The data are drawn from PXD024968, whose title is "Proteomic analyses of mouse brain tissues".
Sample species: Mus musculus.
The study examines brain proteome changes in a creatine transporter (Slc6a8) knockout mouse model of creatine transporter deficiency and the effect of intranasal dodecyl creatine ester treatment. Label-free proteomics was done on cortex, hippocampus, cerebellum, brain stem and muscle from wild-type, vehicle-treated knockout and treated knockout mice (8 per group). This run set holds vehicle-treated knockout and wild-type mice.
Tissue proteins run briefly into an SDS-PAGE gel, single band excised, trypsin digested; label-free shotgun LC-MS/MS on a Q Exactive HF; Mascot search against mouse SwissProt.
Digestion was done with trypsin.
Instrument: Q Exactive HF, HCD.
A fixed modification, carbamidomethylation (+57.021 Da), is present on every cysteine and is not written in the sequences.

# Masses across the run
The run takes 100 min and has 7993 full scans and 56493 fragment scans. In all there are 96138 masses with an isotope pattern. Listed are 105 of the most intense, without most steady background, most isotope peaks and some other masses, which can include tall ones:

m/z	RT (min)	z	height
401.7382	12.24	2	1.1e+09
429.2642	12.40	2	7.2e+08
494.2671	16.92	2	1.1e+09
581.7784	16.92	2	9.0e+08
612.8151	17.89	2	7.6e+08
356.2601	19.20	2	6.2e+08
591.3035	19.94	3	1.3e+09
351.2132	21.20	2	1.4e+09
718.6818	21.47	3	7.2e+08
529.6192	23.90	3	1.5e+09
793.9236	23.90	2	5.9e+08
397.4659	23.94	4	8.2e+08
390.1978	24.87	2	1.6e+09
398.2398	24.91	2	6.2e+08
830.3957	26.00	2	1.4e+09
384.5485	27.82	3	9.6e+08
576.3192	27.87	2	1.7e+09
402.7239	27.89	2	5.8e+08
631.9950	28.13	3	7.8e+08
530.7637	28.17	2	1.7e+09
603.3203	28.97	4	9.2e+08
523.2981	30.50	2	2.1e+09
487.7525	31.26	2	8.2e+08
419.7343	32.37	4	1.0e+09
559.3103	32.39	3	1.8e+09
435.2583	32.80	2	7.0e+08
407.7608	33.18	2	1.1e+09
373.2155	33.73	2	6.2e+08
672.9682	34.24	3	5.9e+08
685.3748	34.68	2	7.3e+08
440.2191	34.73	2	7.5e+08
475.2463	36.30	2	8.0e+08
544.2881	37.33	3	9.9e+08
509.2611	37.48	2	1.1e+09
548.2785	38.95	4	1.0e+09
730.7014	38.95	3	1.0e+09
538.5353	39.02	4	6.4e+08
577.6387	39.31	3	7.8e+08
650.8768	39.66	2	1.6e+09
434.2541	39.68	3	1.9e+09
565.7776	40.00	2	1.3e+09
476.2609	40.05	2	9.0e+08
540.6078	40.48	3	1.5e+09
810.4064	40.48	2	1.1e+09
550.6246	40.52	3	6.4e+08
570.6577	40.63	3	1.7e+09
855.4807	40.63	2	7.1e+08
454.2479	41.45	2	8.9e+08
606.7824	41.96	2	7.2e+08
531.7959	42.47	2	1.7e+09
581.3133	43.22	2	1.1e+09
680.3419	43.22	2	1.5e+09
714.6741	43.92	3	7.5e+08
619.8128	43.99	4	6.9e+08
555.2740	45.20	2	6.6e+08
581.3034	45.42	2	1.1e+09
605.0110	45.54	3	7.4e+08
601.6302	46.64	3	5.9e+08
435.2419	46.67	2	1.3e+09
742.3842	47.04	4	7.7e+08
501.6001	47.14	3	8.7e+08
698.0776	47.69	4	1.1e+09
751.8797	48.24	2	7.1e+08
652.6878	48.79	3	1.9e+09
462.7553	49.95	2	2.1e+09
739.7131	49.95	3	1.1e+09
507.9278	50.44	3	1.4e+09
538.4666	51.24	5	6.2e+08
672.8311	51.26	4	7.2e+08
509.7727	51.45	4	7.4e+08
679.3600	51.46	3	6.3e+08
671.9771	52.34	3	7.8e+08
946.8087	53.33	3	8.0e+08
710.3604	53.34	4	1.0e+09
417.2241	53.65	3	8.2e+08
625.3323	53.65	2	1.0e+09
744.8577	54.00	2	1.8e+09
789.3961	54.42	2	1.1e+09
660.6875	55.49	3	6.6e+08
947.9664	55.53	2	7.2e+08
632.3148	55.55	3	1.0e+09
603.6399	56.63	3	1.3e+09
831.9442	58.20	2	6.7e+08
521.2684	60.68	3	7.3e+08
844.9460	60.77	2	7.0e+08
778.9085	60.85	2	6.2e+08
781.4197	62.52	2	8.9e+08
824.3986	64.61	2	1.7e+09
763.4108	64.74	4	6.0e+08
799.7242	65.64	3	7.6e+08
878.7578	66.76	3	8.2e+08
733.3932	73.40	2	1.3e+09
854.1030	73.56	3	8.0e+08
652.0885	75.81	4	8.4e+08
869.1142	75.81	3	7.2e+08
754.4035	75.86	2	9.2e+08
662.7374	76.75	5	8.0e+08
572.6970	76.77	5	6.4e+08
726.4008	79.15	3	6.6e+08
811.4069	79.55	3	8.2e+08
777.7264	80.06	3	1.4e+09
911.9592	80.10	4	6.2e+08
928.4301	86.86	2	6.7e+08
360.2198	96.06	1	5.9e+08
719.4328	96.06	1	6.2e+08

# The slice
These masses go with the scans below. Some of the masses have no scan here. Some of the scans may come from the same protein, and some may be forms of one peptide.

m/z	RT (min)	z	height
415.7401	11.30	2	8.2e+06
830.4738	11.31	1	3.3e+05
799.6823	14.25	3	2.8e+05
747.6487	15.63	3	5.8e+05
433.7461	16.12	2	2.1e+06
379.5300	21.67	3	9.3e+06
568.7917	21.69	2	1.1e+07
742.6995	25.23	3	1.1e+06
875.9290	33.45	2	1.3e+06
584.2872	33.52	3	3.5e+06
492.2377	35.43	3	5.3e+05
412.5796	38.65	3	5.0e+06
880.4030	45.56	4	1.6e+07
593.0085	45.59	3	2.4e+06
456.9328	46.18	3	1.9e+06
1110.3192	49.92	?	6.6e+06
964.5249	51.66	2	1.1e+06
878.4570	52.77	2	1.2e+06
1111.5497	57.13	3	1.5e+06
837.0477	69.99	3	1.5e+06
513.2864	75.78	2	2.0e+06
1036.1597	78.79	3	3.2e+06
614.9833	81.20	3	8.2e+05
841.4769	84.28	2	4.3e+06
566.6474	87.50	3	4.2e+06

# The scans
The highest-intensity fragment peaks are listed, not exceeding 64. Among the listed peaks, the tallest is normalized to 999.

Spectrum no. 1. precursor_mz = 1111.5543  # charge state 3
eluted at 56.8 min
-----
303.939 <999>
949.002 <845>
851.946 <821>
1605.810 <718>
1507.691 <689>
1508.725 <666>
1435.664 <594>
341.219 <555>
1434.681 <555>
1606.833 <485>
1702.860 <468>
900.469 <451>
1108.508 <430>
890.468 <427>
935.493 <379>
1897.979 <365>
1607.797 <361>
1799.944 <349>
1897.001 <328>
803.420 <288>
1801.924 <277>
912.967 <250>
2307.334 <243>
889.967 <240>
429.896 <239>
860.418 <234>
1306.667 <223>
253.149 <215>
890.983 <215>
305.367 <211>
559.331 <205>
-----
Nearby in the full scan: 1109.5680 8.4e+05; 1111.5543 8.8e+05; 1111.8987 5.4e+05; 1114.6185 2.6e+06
Assignment: YAEETLSAKDPTQ[+0.9840]PPPPPLQHYLEQPVER picked at isotope +1
Confidence: tentative
Close rivals: YAEETLSAKDPTQPPPPPLQHYLEQPVER picked at isotope +2 - doubtful
Assigned peaks (top candidate): 949.002 = y16^2+ | 851.946 = y14^2+ | 1605.810 = y13 | 1435.664 = b13 | 1702.860 = y14 | 900.469 = y15^2+ | 1108.508 = b10 | 1799.944 = y15 | 1897.001 = y16 | 803.420 = y13^2+

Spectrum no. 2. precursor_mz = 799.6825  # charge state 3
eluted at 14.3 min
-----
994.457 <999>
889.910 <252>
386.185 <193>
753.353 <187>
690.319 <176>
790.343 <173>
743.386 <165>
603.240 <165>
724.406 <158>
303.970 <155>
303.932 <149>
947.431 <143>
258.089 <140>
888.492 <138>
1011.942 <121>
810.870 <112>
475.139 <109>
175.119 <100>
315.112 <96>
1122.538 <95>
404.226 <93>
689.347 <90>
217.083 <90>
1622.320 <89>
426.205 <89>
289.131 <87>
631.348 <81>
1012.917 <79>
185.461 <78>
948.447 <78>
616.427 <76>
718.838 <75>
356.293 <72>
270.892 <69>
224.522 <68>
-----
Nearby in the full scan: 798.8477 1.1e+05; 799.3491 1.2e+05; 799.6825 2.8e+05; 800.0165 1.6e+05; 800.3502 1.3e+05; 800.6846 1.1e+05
Assignment: ASSEEDGTN[+0.9840]GASEASDEKEAAGKR
Confidence: fairly confident
Assigned peaks: 889.910 = y18^2+ | 753.353 = y15^2+ | 947.431 = y19^2+ | 888.492 = y8 | 1011.942 = y20^2+ | 810.870 = y16^2+ | 175.119 = y1 | 689.347 = y13^2+ | 631.348 = y6

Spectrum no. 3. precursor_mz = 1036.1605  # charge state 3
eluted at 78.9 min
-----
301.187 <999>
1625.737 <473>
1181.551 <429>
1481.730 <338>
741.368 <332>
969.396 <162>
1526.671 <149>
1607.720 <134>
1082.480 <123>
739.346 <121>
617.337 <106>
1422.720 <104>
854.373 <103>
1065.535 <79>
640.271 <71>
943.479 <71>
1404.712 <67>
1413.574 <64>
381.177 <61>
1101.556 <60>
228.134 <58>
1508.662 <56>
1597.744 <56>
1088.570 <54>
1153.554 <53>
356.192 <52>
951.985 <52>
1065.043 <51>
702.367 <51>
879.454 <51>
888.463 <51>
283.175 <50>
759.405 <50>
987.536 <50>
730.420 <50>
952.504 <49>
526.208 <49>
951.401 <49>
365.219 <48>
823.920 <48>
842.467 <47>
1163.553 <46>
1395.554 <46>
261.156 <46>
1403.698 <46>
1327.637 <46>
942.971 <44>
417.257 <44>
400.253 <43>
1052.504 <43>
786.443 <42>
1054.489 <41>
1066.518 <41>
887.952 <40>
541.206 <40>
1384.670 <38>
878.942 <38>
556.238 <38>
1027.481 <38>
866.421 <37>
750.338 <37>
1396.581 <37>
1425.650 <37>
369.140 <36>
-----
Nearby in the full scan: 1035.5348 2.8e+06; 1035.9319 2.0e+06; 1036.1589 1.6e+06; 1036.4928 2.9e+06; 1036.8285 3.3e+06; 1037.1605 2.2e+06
Assignment: EASTGQWQLCHDLVPGPECVVDDLVPGK
Confidence: fairly confident
Assigned peaks: 301.187 = y3 | 1625.737 = b14 | 1481.730 = y14 | 741.368 = y14^2+ | 1526.671 = b13 | 1607.720 = b14-H2O | 640.271 = internal PGPECV | 1413.574 = b12 | 381.177 = internal PGPE | 1101.556 = y10 | 1508.662 = b13-H2O | 1597.744 = a14 | 283.175 = y3-H2O | 526.208 = internal LCHD | 842.467 = y8 | 1395.554 = b12-H2O | 1327.637 = y12 | 400.253 = y4 | 541.206 = internal PGPEC | 1384.670 = y13 | 556.238 = b6-H2O | 1396.581 = b12-NH3

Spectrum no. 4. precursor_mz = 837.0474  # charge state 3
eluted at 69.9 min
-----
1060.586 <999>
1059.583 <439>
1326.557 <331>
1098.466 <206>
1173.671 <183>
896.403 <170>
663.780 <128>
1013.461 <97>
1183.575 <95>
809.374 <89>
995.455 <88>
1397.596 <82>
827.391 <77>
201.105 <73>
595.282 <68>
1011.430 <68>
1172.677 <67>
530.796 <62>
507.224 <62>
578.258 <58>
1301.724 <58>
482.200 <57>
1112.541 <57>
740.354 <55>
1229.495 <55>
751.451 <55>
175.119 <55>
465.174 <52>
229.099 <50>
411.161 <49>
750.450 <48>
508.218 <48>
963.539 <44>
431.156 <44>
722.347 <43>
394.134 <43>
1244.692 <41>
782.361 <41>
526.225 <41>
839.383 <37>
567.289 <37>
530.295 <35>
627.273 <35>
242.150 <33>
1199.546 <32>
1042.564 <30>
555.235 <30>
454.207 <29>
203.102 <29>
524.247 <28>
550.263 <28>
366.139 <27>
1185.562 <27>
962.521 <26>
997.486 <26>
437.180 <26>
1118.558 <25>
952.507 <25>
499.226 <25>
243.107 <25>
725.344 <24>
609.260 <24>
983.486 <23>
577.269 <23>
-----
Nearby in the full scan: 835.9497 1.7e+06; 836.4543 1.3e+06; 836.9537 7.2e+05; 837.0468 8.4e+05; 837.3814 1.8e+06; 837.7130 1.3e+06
Assignment: SDHSVTLSWVAPMSDGGGGLCGYR
Confidence: confident
Assigned peaks: 1326.557 = y13 | 1098.466 = y11 | 896.403 = y9 | 663.780 = y13^2+ | 1013.461 = b9 | 1183.575 = b11 | 809.374 = b8-H2O | 995.455 = b9-H2O | 1397.596 = y14 | 827.391 = b8 | 1011.430 = y10 | 1112.541 = b10 | 740.354 = b7 | 1229.495 = y12 | 175.119 = y1 | 508.218 = b5-H2O | 431.156 = internal PMSD | 722.347 = b7-H2O | 782.361 = y7 | 526.225 = b5 | 839.383 = y8 | 627.273 = b6 | 555.235 = y4 | 725.344 = y6 | 609.260 = b6-H2O

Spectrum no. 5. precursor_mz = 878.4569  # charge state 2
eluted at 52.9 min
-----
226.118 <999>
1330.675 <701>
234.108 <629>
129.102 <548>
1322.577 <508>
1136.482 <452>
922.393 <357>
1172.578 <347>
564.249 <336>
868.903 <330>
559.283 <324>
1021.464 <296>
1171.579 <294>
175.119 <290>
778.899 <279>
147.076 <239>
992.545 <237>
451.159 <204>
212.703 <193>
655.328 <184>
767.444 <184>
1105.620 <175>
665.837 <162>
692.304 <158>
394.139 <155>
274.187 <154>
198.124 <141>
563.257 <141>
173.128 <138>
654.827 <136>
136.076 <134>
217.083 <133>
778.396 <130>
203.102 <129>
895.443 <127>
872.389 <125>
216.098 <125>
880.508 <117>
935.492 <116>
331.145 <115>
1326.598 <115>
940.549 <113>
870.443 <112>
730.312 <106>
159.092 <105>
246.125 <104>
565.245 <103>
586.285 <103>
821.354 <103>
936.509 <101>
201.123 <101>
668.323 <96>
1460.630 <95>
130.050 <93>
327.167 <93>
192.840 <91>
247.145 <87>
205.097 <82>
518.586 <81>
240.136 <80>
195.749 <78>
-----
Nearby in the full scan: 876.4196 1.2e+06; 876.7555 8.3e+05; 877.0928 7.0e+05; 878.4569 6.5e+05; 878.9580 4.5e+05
Assignment: SLPQPQKVNSILGCSQ
Confidence: confident
Assigned peaks: 1330.675 = y12 | 234.108 = y2 | 564.249 = y5 | 147.076 = y1 | 992.545 = b9 | 451.159 = y4 | 665.837 = y12^2+ | 394.139 = y3 | 173.128 = a2 | 217.083 = y2-NH3 | 778.396 = y14^2+ | 216.098 = y2-H2O | 331.145 = internal LGC | 201.123 = b2 | 130.050 = y1-NH3

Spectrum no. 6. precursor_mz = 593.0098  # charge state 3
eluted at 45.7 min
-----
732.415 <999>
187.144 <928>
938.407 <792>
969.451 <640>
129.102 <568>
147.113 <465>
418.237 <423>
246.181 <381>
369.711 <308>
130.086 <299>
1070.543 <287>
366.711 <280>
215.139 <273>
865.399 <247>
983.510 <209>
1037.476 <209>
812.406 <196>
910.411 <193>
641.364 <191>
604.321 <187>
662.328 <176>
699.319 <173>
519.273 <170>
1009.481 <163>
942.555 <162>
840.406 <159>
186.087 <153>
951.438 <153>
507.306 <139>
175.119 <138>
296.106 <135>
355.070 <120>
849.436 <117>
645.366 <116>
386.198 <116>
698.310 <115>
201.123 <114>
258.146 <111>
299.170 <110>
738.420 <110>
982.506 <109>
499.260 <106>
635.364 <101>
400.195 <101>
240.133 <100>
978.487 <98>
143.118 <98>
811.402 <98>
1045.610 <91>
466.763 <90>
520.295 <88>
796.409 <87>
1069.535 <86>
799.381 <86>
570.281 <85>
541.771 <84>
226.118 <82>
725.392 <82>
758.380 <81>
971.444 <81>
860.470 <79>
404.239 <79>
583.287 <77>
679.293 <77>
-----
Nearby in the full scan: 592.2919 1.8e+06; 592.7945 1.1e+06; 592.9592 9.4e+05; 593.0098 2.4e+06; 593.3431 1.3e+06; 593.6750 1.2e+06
Assignment: GQDIKVPPPLPQFGRK
Confidence: confident
Assigned peaks: 732.415 = y6 | 129.102 = y1-H2O | 147.113 = y1 | 418.237 = b8^2+ | 369.711 = b7^2+ | 130.086 = y1-NH3 | 366.711 = y6^2+ | 641.364 = b6 | 942.555 = y8 | 186.087 = b2 | 507.306 = y4 | 738.420 = b7 | 635.364 = y5 | 1045.610 = b10 | 466.763 = b9^2+
Another precursor seems to contribute: NRLDYHISVQNMMR, charge 3, m/z 592.96; its peaks: 175.119 = y1 | 499.260 = b4 | 662.328 = b5 | 799.381 = b6 | 865.399 = y7 | 978.487 = y8

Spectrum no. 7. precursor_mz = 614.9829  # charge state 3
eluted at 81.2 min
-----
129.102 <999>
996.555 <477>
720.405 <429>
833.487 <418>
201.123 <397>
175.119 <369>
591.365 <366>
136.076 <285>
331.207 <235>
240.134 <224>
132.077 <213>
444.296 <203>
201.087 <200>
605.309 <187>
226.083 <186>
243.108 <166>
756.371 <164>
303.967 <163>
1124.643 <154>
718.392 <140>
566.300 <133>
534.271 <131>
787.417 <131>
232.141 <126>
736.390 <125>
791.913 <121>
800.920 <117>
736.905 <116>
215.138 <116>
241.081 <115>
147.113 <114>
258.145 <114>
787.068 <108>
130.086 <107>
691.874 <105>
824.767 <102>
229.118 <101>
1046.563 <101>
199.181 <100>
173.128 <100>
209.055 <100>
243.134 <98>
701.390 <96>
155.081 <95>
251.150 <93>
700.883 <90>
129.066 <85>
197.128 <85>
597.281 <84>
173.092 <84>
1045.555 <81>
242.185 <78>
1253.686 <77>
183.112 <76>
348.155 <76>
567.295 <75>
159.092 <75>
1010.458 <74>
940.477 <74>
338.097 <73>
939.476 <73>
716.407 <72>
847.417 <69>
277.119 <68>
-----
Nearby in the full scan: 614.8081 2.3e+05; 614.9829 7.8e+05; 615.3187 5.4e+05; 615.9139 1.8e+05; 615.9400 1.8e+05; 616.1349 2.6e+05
Assignment: NQEAFEKYLEFLVGR
Confidence: confident
Assigned peaks: 996.555 = y8 | 720.405 = y6 | 833.487 = y7 | 175.119 = y1 | 591.365 = y5 | 136.076 = imm(Y) | 331.207 = y3 | 240.134 = internal EK-H2O | 444.296 = y4 | 201.087 = internal EA | 226.083 = b2-NH3 | 243.108 = b2 | 1124.643 = y9 | 232.141 = y2 | 736.390 = y12^2+ | 791.913 = y13-H2O^2+ | 800.920 = y13^2+ | 215.138 = internal LE-CO | 258.145 = internal EK | 691.874 = y11-H2O^2+ | 243.134 = internal LE | 701.390 = y11^2+ isotope | 700.883 = y11^2+ | 173.092 = internal EA-CO | 1253.686 = y10 | 348.155 = internal EAF | 1010.458 = b8 | 277.119 = internal FE

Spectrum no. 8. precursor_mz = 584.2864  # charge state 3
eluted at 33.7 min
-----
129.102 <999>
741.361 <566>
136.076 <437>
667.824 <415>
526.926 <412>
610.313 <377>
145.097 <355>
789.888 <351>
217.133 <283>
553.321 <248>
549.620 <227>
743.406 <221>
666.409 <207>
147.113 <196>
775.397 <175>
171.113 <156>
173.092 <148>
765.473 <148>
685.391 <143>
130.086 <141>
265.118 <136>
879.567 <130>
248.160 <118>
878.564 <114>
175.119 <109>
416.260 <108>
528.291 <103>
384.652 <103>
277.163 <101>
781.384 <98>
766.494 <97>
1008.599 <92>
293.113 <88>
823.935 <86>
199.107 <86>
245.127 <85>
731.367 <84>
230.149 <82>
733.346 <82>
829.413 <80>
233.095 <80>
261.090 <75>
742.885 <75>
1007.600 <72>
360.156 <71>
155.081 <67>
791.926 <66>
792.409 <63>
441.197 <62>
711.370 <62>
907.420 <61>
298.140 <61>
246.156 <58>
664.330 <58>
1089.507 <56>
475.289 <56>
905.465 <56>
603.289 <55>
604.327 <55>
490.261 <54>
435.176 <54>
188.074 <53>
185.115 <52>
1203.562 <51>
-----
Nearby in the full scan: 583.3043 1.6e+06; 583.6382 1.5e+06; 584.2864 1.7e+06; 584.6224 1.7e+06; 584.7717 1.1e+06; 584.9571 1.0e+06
Assignment: TAPFDSRFPNQNQTK
Confidence: confident
Assigned peaks: 129.102 = y1-H2O | 741.361 = y12^2+ | 667.824 = y11^2+ | 526.926 = y13^3+ | 610.313 = y10^2+ | 145.097 = a2 | 789.888 = y13^2+ | 147.113 = y1 | 173.092 = b2 | 130.086 = y1-NH3 | 248.160 = y2 | 230.149 = y2-H2O | 829.413 = y7 | 360.156 = internal PFD | 155.081 = b2-H2O | 603.289 = internal PFDSR | 490.261 = y4
Another precursor seems to contribute: TPGAM[+15.9949]EHELVLHQLR, charge 3, m/z 582.97; its peaks: 175.119 = y1 | 199.107 = b2 | 416.260 = y3 | 553.321 = y4 | 765.473 = y6 | 1007.600 = y8

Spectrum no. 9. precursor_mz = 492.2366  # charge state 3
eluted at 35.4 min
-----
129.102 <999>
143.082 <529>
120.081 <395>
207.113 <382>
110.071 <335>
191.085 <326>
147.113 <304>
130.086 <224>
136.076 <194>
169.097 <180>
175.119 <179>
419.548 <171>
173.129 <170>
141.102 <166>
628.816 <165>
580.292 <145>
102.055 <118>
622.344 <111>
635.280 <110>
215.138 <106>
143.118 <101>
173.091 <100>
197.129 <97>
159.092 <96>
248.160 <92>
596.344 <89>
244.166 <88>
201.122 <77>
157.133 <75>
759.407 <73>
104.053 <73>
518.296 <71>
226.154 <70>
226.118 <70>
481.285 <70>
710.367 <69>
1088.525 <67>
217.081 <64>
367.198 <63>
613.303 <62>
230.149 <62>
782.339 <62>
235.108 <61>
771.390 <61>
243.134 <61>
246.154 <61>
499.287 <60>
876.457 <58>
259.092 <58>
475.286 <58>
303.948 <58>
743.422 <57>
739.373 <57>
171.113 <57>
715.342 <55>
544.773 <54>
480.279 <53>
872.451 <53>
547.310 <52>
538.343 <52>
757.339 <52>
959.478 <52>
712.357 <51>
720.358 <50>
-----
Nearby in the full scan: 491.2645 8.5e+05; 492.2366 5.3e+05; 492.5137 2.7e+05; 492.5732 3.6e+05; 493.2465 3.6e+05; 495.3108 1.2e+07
Assignment: SMPAEEAHFINTK
Confidence: confident
Assigned peaks: 129.102 = y1-H2O | 120.081 = imm(F) | 110.071 = imm(H) | 191.085 = a2 | 147.113 = y1 | 130.086 = y1-NH3 | 419.548 = y11^3+ | 628.816 = y11^2+ | 580.292 = y10^2+ | 102.055 = imm(E) | 622.344 = y5 | 635.280 = internal PAEEAH | 173.091 = y3-NH3^2+ | 248.160 = y2 | 759.407 = y6 | 104.053 = imm(M) | 1088.525 = y9 | 230.149 = y2-H2O | 475.286 = y4 | 544.773 = y9^2+ | 959.478 = y8

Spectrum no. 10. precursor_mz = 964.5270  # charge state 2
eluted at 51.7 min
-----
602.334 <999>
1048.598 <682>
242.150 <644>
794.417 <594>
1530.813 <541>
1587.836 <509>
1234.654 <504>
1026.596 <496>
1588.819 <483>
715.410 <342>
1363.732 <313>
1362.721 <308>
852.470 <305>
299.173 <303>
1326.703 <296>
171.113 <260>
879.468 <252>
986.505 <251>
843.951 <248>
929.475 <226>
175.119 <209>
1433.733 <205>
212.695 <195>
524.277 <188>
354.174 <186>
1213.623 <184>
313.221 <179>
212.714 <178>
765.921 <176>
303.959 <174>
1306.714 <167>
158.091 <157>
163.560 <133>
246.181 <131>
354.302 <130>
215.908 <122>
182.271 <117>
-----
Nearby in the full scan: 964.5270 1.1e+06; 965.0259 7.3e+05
Assignment: VAAVGPAGAGEPVHLPQMVK
Confidence: confident
Assigned peaks: 602.334 = y5 | 1048.598 = y9 | 242.150 = b3 | 794.417 = y16^2+ | 1530.813 = y15 | 1587.836 = y16 | 1234.654 = y11 | 715.410 = y6 | 1363.732 = y13 isotope | 1362.721 = y13 | 852.470 = y7 | 299.173 = internal AAVG | 1326.703 = b15 | 171.113 = b2 | 879.468 = y18^2+ | 843.951 = y17^2+ | 1433.733 = y14 | 354.174 = internal PAGAG | 1213.623 = b14 | 765.921 = y15^2+ | 246.181 = y2

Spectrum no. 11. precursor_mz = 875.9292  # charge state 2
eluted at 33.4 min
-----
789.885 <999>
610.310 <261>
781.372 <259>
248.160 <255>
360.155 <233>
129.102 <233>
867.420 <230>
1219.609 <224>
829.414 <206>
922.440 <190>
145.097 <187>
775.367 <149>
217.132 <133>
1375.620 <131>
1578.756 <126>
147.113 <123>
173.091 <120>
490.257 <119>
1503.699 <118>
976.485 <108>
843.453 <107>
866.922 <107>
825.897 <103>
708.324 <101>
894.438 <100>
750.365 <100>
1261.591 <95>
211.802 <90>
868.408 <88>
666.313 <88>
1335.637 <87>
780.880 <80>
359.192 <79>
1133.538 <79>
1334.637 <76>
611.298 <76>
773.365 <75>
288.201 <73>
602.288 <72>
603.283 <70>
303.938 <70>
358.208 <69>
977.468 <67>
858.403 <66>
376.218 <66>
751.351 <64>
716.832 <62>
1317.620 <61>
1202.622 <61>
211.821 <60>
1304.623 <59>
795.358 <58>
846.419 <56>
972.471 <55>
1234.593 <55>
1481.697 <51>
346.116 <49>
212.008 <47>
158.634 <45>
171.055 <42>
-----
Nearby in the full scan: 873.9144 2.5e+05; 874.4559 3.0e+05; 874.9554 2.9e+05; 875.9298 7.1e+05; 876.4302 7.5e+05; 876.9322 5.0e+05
The same neutral mass as scan 8, in a different charge state and at about the same time. Shared peaks include that scan's b2, y1, y2, y4, y7, y10^2+ and y13^2+.
Assignment: TAPFDSRFPNQNQTK
Confidence: confident
Assigned peaks: 789.885 = y13^2+ | 610.310 = y10^2+ | 781.372 = y13-NH3^2+ | 248.160 = y2 | 360.155 = internal PFD | 129.102 = y1-H2O | 867.420 = parent-NH3^2+ | 1219.609 = y10 | 829.414 = y7 | 922.440 = b8 | 145.097 = a2 | 775.367 = b7 | 1375.620 = b12 | 1578.756 = y13 | 147.113 = y1 | 173.091 = b2 | 490.257 = y4 | 1503.699 = b13 | 976.485 = y8 | 866.922 = parent-H2O^2+ | 894.438 = a8 | 1261.591 = b11 | 1335.637 = y11 isotope | 780.880 = y13-H2O^2+ | 359.192 = y3-NH3 | 1133.538 = b10 | 1334.637 = y11 | 603.283 = internal PFDSR | 358.208 = y3-H2O | 376.218 = y3 | 1317.620 = y11-NH3 | 1481.697 = y12

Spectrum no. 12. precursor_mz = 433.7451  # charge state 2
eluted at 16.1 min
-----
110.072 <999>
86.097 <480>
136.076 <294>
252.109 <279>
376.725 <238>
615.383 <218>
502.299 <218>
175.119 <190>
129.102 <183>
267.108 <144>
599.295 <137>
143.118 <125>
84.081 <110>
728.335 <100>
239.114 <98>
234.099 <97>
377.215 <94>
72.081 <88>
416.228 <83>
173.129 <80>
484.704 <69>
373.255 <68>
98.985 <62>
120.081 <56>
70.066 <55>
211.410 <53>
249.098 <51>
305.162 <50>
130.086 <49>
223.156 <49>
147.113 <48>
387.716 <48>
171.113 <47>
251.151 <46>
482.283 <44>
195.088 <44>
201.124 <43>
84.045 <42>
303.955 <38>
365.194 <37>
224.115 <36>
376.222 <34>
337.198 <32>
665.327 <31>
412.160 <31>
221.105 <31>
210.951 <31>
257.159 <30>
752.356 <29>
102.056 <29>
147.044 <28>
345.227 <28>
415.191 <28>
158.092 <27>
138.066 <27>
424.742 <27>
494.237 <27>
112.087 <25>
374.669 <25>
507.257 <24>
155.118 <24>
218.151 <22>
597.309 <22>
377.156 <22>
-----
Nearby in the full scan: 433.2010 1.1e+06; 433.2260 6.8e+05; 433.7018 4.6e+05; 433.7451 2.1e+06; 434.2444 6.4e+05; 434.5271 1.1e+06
Assignment: GGHLEVVR
Confidence: confident
Assigned peaks: 110.072 = imm(H) | 86.097 = imm(L/I) | 252.109 = b3 | 376.725 = y6^2+ | 615.383 = y5 | 502.299 = y4 | 175.119 = y1 | 234.099 = b3-H2O | 72.081 = imm(V) | 373.255 = y3 | 223.156 = internal HL-CO | 251.151 = internal HL | 195.088 = internal GH | 84.045 = imm(E-H2O) | 365.194 = b4 | 224.115 = a3 | 337.198 = a4 | 257.159 = y2-NH3 | 102.056 = imm(E) | 158.092 = y1-NH3 | 424.742 = parent-H2O^2+ | 494.237 = b5 | 112.087 = imm(R-NH3)

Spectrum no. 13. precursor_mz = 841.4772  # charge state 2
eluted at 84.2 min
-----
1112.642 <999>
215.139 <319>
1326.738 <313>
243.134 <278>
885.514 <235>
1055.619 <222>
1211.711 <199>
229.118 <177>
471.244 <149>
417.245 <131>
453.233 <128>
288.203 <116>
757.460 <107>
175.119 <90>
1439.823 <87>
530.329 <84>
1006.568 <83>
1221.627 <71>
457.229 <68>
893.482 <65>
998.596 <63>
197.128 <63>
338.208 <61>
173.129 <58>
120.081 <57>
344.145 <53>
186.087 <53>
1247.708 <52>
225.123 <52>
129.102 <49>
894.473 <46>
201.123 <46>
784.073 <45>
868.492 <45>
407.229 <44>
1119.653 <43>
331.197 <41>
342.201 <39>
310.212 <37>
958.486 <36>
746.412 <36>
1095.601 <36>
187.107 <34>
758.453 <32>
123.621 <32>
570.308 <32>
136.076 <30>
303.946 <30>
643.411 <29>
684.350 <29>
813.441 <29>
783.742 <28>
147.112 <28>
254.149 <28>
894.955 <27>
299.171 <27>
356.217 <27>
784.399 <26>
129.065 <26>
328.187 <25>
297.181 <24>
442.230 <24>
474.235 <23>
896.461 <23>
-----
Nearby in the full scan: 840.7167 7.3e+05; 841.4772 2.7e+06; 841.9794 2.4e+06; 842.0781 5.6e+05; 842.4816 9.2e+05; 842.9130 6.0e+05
Assignment: EIIDVGGIQNLIELR
Confidence: confident
Assigned peaks: 1112.642 = y10 | 215.139 = a2 | 1326.738 = y12 | 243.134 = b2 | 885.514 = y7 | 1055.619 = y9 | 1211.711 = y11 | 229.118 = internal ID | 471.244 = b4 | 417.245 = y3 | 453.233 = b4-H2O | 288.203 = y2 | 757.460 = y6 | 175.119 = y1 | 1439.823 = y13 | 530.329 = y4 | 998.596 = y8 | 338.208 = b3-H2O | 1247.708 = b12-H2O | 225.123 = b2-H2O | 201.123 = internal ID-CO | 868.492 = y7-NH3 | 342.201 = internal IID | 570.308 = b5 | 643.411 = y5 | 684.350 = b7 | 299.171 = internal GIQ | 356.217 = b3 | 328.187 = internal IDV

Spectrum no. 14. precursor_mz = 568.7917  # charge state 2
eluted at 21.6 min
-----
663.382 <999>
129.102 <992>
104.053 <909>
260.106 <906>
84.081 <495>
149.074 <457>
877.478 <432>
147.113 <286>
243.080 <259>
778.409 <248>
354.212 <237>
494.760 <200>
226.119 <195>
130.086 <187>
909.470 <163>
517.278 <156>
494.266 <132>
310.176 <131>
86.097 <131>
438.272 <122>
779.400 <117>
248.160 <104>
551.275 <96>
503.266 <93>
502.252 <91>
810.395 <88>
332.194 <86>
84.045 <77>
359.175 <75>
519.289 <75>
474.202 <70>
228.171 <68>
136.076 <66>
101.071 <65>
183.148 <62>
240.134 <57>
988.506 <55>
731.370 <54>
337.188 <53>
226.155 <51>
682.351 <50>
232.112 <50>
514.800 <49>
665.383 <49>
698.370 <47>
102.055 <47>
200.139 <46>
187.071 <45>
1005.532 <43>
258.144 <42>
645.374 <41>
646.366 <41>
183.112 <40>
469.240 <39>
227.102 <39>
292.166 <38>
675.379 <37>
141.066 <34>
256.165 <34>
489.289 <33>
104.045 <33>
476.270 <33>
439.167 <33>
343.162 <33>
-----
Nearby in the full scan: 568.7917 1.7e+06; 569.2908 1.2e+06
Assignment: MQVDPQKYK
Confidence: confident
Assigned peaks: 663.382 = y5 | 129.102 = y1-H2O | 104.053 = imm(M) | 260.106 = b2 | 84.081 = imm(K-NH3) | 877.478 = y7 | 147.113 = y1 | 243.080 = b2-NH3 | 778.409 = y6 | 354.212 = internal PQK | 494.760 = y8-NH3^2+ | 226.119 = internal PQ | 130.086 = y1-NH3 | 517.278 = internal PQKY | 494.266 = y8-H2O^2+ | 310.176 = y2 | 438.272 = y3 | 503.266 = y8^2+ | 332.194 = y5^2+ | 84.045 = imm(Q-NH3) | 359.175 = b3 | 474.202 = b4 | 136.076 = imm(Y) | 101.071 = imm(Q) | 988.506 = y8-NH3 | 232.112 = a2 | 1005.532 = y8 | 469.240 = internal DPQK | 292.166 = y2-H2O | 343.162 = internal QVD

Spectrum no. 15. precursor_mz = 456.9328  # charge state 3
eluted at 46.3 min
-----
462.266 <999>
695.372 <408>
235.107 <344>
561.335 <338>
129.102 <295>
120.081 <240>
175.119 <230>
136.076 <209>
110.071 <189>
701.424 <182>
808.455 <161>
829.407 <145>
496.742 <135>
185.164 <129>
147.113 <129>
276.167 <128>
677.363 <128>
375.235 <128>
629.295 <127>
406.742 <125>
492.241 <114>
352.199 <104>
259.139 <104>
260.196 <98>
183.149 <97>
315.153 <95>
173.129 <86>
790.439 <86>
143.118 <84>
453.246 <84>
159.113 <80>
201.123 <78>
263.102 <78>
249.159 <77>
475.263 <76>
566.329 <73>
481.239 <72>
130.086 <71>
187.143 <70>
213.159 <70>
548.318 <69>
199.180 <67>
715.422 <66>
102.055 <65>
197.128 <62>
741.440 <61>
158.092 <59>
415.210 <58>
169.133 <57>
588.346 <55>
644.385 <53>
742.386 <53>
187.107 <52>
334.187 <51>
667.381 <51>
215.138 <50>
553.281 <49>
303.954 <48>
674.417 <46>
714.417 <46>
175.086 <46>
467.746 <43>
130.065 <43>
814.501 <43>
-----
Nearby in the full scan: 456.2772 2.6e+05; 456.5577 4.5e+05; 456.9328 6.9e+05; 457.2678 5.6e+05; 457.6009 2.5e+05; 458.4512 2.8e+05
Assignment: TLHTLEIVSVTR
Confidence: confident
Assigned peaks: 462.266 = y4 | 695.372 = b6 | 561.335 = y5 | 175.119 = y1 | 110.071 = imm(H) | 808.455 = b7 | 185.164 = internal IV-CO | 276.167 = y2 | 677.363 = b6-H2O | 375.235 = y3 | 352.199 = b3 | 259.139 = y2-NH3 | 173.129 = internal VT-CO | 790.439 = b7-H2O | 453.246 = b4 | 159.113 = internal VS-CO | 201.123 = internal VT | 566.329 = b5 | 481.239 = internal HTLE | 187.143 = a2 | 213.159 = internal IV | 548.318 = b5-H2O | 102.055 = imm(E) | 197.128 = b2-H2O | 158.092 = y1-NH3 | 187.107 = internal VS | 334.187 = b3-H2O | 667.381 = a6 | 215.138 = b2 | 674.417 = y6

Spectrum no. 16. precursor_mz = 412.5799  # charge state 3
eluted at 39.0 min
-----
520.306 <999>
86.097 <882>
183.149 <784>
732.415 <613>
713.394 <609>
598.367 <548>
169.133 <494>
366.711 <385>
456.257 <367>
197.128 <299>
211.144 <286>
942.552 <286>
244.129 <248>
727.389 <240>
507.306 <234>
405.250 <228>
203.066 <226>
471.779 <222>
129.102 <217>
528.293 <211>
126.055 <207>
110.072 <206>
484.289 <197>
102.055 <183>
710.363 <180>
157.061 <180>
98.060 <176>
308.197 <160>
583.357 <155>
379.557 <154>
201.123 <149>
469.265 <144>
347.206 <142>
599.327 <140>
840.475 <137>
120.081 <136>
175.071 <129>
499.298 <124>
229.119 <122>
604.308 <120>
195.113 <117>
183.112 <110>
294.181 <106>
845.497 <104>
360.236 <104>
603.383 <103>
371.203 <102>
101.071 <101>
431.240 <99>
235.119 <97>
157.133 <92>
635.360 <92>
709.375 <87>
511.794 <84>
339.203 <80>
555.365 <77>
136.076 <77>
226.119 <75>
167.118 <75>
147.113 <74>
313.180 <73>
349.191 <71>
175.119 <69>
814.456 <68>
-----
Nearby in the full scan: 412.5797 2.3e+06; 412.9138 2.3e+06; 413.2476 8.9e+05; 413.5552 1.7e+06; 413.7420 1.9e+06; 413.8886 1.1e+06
Against scan 6, this peptide measures about 541.29 Da lighter. Recurring here: that scan's y1, y4, y5, y6, y6^2+ and y8. Moved by the same mass: that scan's b7 to 197.128 (b2 here).
Assignment: VPPPLPQFGRK
Confidence: confident
Assigned peaks: 520.306 = y9^2+ | 86.097 = imm(L/I) | 732.415 = y6 | 169.133 = a2 | 366.711 = y6^2+ | 197.128 = b2 | 942.552 = y8 | 507.306 = y4 | 405.250 = internal PPPL | 471.779 = y8^2+ | 129.102 = y1-H2O | 308.197 = internal PPL | 583.357 = b6-H2O | 379.557 = y10^3+ | 347.206 = y9^3+ | 120.081 = imm(F) | 294.181 = b3 | 845.497 = y7 | 360.236 = y3 | 101.071 = imm(Q) | 635.360 = y5 | 511.794 = y9-NH3^2+ | 339.203 = internal LPQ | 147.113 = y1

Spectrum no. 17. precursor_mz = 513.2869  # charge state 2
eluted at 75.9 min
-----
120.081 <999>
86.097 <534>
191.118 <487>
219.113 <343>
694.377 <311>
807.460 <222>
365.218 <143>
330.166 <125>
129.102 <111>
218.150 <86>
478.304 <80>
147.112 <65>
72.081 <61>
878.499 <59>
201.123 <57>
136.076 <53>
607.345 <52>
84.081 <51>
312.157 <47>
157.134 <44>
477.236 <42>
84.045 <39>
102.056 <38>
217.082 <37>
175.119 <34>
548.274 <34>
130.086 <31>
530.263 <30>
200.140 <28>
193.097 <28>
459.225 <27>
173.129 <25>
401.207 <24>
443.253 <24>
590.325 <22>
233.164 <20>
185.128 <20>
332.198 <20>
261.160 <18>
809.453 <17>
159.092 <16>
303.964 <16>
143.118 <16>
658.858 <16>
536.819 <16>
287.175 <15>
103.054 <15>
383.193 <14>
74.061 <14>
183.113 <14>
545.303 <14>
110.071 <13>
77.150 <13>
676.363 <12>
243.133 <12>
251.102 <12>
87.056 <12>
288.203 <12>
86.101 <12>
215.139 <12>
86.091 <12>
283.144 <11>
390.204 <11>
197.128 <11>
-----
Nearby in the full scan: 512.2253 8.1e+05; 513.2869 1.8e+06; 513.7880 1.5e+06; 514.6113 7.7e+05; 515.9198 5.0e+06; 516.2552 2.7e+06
Assignment: FAISELFAK
Confidence: confident
Assigned peaks: 120.081 = imm(F) | 86.097 = imm(L/I) | 191.118 = a2 | 219.113 = b2 | 694.377 = y6 | 807.460 = y7 | 365.218 = y3 | 330.166 = internal ISE | 129.102 = y1-H2O | 218.150 = y2 | 478.304 = y4 | 147.112 = y1 | 878.499 = y8 | 201.123 = y2-NH3 | 607.345 = y5 | 84.081 = imm(K-NH3) | 312.157 = internal ISE-H2O | 157.134 = internal AI-CO | 477.236 = internal SELF | 84.045 = imm(E-H2O) | 102.056 = imm(E) | 217.082 = internal SE | 548.274 = b5 | 130.086 = y1-NH3 | 530.263 = b5-H2O | 200.140 = y2-H2O | 443.253 = internal ISEL | 233.164 = internal LF-CO | 185.128 = internal AI | 332.198 = b3 | 261.160 = internal LF | 676.363 = y6-H2O | 243.133 = internal EL | 215.139 = internal EL-CO | 390.204 = internal ELF

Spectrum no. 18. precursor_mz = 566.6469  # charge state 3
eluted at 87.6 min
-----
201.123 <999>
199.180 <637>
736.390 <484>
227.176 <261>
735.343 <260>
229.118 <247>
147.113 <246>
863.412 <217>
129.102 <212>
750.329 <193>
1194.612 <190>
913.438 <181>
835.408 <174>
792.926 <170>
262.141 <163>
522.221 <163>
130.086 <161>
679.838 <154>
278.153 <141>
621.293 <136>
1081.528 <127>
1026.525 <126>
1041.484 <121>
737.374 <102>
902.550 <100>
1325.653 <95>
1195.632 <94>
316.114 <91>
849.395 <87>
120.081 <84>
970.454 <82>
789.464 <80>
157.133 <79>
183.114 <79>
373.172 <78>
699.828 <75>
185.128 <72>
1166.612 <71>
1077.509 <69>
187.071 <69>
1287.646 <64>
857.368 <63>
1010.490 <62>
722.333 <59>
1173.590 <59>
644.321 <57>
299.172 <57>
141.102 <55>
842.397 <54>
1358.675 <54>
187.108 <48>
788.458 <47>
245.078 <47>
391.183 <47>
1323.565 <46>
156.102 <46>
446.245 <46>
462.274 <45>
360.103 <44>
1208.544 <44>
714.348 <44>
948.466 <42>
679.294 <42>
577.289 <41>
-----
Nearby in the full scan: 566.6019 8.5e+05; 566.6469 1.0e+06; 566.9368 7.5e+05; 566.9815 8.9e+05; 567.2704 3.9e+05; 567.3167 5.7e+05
Assignment: no reliable match

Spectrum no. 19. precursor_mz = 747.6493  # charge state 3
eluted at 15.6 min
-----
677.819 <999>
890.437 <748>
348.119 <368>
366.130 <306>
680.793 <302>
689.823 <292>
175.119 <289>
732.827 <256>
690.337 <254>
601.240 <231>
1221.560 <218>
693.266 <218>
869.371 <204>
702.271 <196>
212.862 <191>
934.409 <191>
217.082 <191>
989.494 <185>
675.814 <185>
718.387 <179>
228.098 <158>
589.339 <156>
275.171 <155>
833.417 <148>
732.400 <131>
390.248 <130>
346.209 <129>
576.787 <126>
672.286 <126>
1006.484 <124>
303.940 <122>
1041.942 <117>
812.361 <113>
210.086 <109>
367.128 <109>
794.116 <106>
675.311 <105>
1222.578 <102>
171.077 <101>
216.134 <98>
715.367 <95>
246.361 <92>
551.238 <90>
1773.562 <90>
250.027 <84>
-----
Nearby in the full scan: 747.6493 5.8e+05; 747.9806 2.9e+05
Against scan 2, this peptide measures about 156.10 Da lighter. Moved by the same mass, divided by the ion's charge: scan 2's y8 to 732.400 (y7 here), y15^2+ to 675.311 (y14^2+ here), y16^2+ to 732.827 (y15^2+ here), y19^2+ to 869.371 (y18^2+ here).
Assignment: ASSEEDGTN[+0.9840]GASEASDEKEAAGK
Confidence: fairly confident
Assigned peaks: 732.827 = y15^2+ | 1221.560 = y12 | 869.371 = y18^2+ | 228.098 = b3-H2O | 275.171 = y3 | 732.400 = y7 | 346.209 = y4 | 1041.942 = y21^2+ | 675.311 = y14^2+ | 715.367 = y7-NH3

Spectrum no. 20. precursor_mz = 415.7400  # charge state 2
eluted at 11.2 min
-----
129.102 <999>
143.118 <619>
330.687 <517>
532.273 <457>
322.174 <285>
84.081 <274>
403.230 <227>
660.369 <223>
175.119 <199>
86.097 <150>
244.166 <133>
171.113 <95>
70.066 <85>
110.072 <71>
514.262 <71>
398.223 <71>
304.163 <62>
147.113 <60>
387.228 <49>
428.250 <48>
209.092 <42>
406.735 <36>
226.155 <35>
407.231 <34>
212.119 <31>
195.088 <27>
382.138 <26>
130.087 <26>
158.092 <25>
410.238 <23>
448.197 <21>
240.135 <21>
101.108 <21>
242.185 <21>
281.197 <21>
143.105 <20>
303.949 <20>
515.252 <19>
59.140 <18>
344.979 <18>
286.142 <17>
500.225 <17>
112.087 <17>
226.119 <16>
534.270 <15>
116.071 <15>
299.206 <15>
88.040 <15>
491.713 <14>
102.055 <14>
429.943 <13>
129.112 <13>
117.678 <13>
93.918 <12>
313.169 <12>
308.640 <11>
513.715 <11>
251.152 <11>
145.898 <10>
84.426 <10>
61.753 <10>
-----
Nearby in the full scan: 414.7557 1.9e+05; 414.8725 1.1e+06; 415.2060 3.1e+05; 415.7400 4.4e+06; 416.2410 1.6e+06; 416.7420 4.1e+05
Assignment: GLKEVER
Confidence: confident
Assigned peaks: 143.118 = a2 | 330.687 = y5^2+ | 532.273 = y4 | 322.174 = y5-NH3^2+ | 84.081 = imm(K-NH3) | 403.230 = y3 | 660.369 = y5 | 175.119 = y1 | 86.097 = imm(L/I) | 171.113 = b2 | 514.262 = y4-H2O | 304.163 = y2 | 387.228 = y6^2+ | 428.250 = b4 | 406.735 = parent-H2O^2+ | 407.231 = parent-NH3^2+ | 158.092 = y1-NH3 | 410.238 = b4-H2O | 101.108 = imm(K) | 242.185 = internal LK | 281.197 = b3-H2O | 112.087 = imm(R-NH3) | 299.206 = b3 | 102.055 = imm(E)

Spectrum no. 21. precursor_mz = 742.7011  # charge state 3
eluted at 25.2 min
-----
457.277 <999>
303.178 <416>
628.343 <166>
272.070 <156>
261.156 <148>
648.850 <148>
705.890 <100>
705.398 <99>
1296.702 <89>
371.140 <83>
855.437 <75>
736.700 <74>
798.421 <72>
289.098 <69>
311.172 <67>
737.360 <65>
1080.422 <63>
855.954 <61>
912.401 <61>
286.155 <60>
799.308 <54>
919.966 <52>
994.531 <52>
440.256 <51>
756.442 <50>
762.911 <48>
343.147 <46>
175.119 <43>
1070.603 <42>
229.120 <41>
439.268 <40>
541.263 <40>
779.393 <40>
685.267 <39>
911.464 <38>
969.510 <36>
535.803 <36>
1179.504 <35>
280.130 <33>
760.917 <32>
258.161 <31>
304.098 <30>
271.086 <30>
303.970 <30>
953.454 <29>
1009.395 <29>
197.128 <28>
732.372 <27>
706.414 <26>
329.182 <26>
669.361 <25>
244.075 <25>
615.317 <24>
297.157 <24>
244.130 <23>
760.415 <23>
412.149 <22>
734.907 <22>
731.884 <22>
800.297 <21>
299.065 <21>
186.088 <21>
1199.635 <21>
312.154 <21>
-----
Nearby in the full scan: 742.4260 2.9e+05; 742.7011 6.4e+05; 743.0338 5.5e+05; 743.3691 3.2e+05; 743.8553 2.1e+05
Assignment: QCVENADLPEGEKKPIDQR
Confidence: confident
Assigned peaks: 303.178 = y2 | 628.343 = y5 | 272.070 = b2-NH3 | 648.850 = y11^2+ | 705.398 = y12^2+ | 1296.702 = y11 | 371.140 = b3-NH3 | 855.437 = y15^2+ | 736.700 = parent-H2O^3+ | 798.421 = y14^2+ | 289.098 = b2 | 912.401 = b8-H2O | 286.155 = y2-NH3 | 799.308 = b7-H2O | 919.966 = y16^2+ | 756.442 = y6 | 762.911 = y13^2+ | 175.119 = y1 | 1070.603 = y9 | 229.120 = internal VE | 541.263 = internal PEGEK | 685.267 = b6-NH3 | 911.464 = y16-NH3^2+ | 969.510 = y17^2+ | 535.803 = y9^2+ | 271.086 = b2-H2O | 953.454 = b17-H2O^2+ | 669.361 = internal PEGEKK | 800.297 = b7-NH3 | 186.088 = internal NA | 1199.635 = y10

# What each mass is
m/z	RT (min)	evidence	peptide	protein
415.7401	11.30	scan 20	GLKEVER	Ckmt2
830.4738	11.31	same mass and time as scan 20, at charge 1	GLKEVER	Ckmt2
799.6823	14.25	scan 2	ASSEEDGTN[+0.9840]GASEASDEKEAAGKR	Hacd1
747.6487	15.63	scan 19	ASSEEDGTN[+0.9840]GASEASDEKEAAGK	Hacd1
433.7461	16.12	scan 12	GGHLEVVR	Ankrd2
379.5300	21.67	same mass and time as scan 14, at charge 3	MQVDPQKYK	Slc25a3
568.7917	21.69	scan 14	MQVDPQKYK	Slc25a3
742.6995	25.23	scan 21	QCVENADLPEGEKKPIDQR	Psmd1
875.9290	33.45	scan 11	TAPFDSRFPNQNQTK	Cox6b1
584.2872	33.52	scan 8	TAPFDSRFPNQNQTK	Cox6b1
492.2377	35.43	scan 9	SMPAEEAHFINTK	Obscn
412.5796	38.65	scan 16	VPPPLPQFGRK	Ckmt2
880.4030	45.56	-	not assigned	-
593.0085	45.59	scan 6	GQDIKVPPPLPQFGRK	Ckmt2
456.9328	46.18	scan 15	TLHTLEIVSVTR	Obscn
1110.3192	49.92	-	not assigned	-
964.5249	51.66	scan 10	VAAVGPAGAGEPVHLPQMVK	Obscn
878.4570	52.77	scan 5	SLPQPQKVNSILGCSQ	Hpx
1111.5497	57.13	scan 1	YAEETLSAKDPTQ[+0.9840]PPPPPLQHYLEQPVER picked at isotope +1 (only a guess)	Obscn, if the peptide is right
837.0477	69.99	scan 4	SDHSVTLSWVAPMSDGGGGLCGYR	Obscn
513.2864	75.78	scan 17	FAISELFAK	Ncl
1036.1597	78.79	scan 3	EASTGQWQLCHDLVPGPECVVDDLVPGK	Obscn
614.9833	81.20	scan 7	NQEAFEKYLEFLVGR	Obscn
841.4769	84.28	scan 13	EIIDVGGIQNLIELR	Ankrd2
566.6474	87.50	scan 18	not assigned	-

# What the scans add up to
- Scans 2 and 19: 2 peptides of Very-long-chain (3R)-3-hydroxyacyl-CoA dehydratase 1 (Hacd1, Q9QY80). These scans cover residues 35-58 of its 281 residues.
- Scans 3, 4, 7, 9, 10 and 15: 6 peptides of Obscurin (Obscn, A2AAJ9). These scans cover residues 5481-5504, 5509-5536, 5542-5561, 6263-6274, 6723-6737 and 7672-7684 of its 8886 residues. Scan 1 may belong here too.
- Scans 6, 16 and 20: 3 peptides of Creatine kinase S-type, mitochondrial (Ckmt2, Q6P8J7). These scans cover residues 290-296 and 404-419 of its 419 residues.
- Scans 12 and 13: 2 peptides of Ankyrin repeat domain-containing protein 2 (Ankrd2, Q9WV06). These scans cover residues 74-88 and 193-200 of its 328 residues.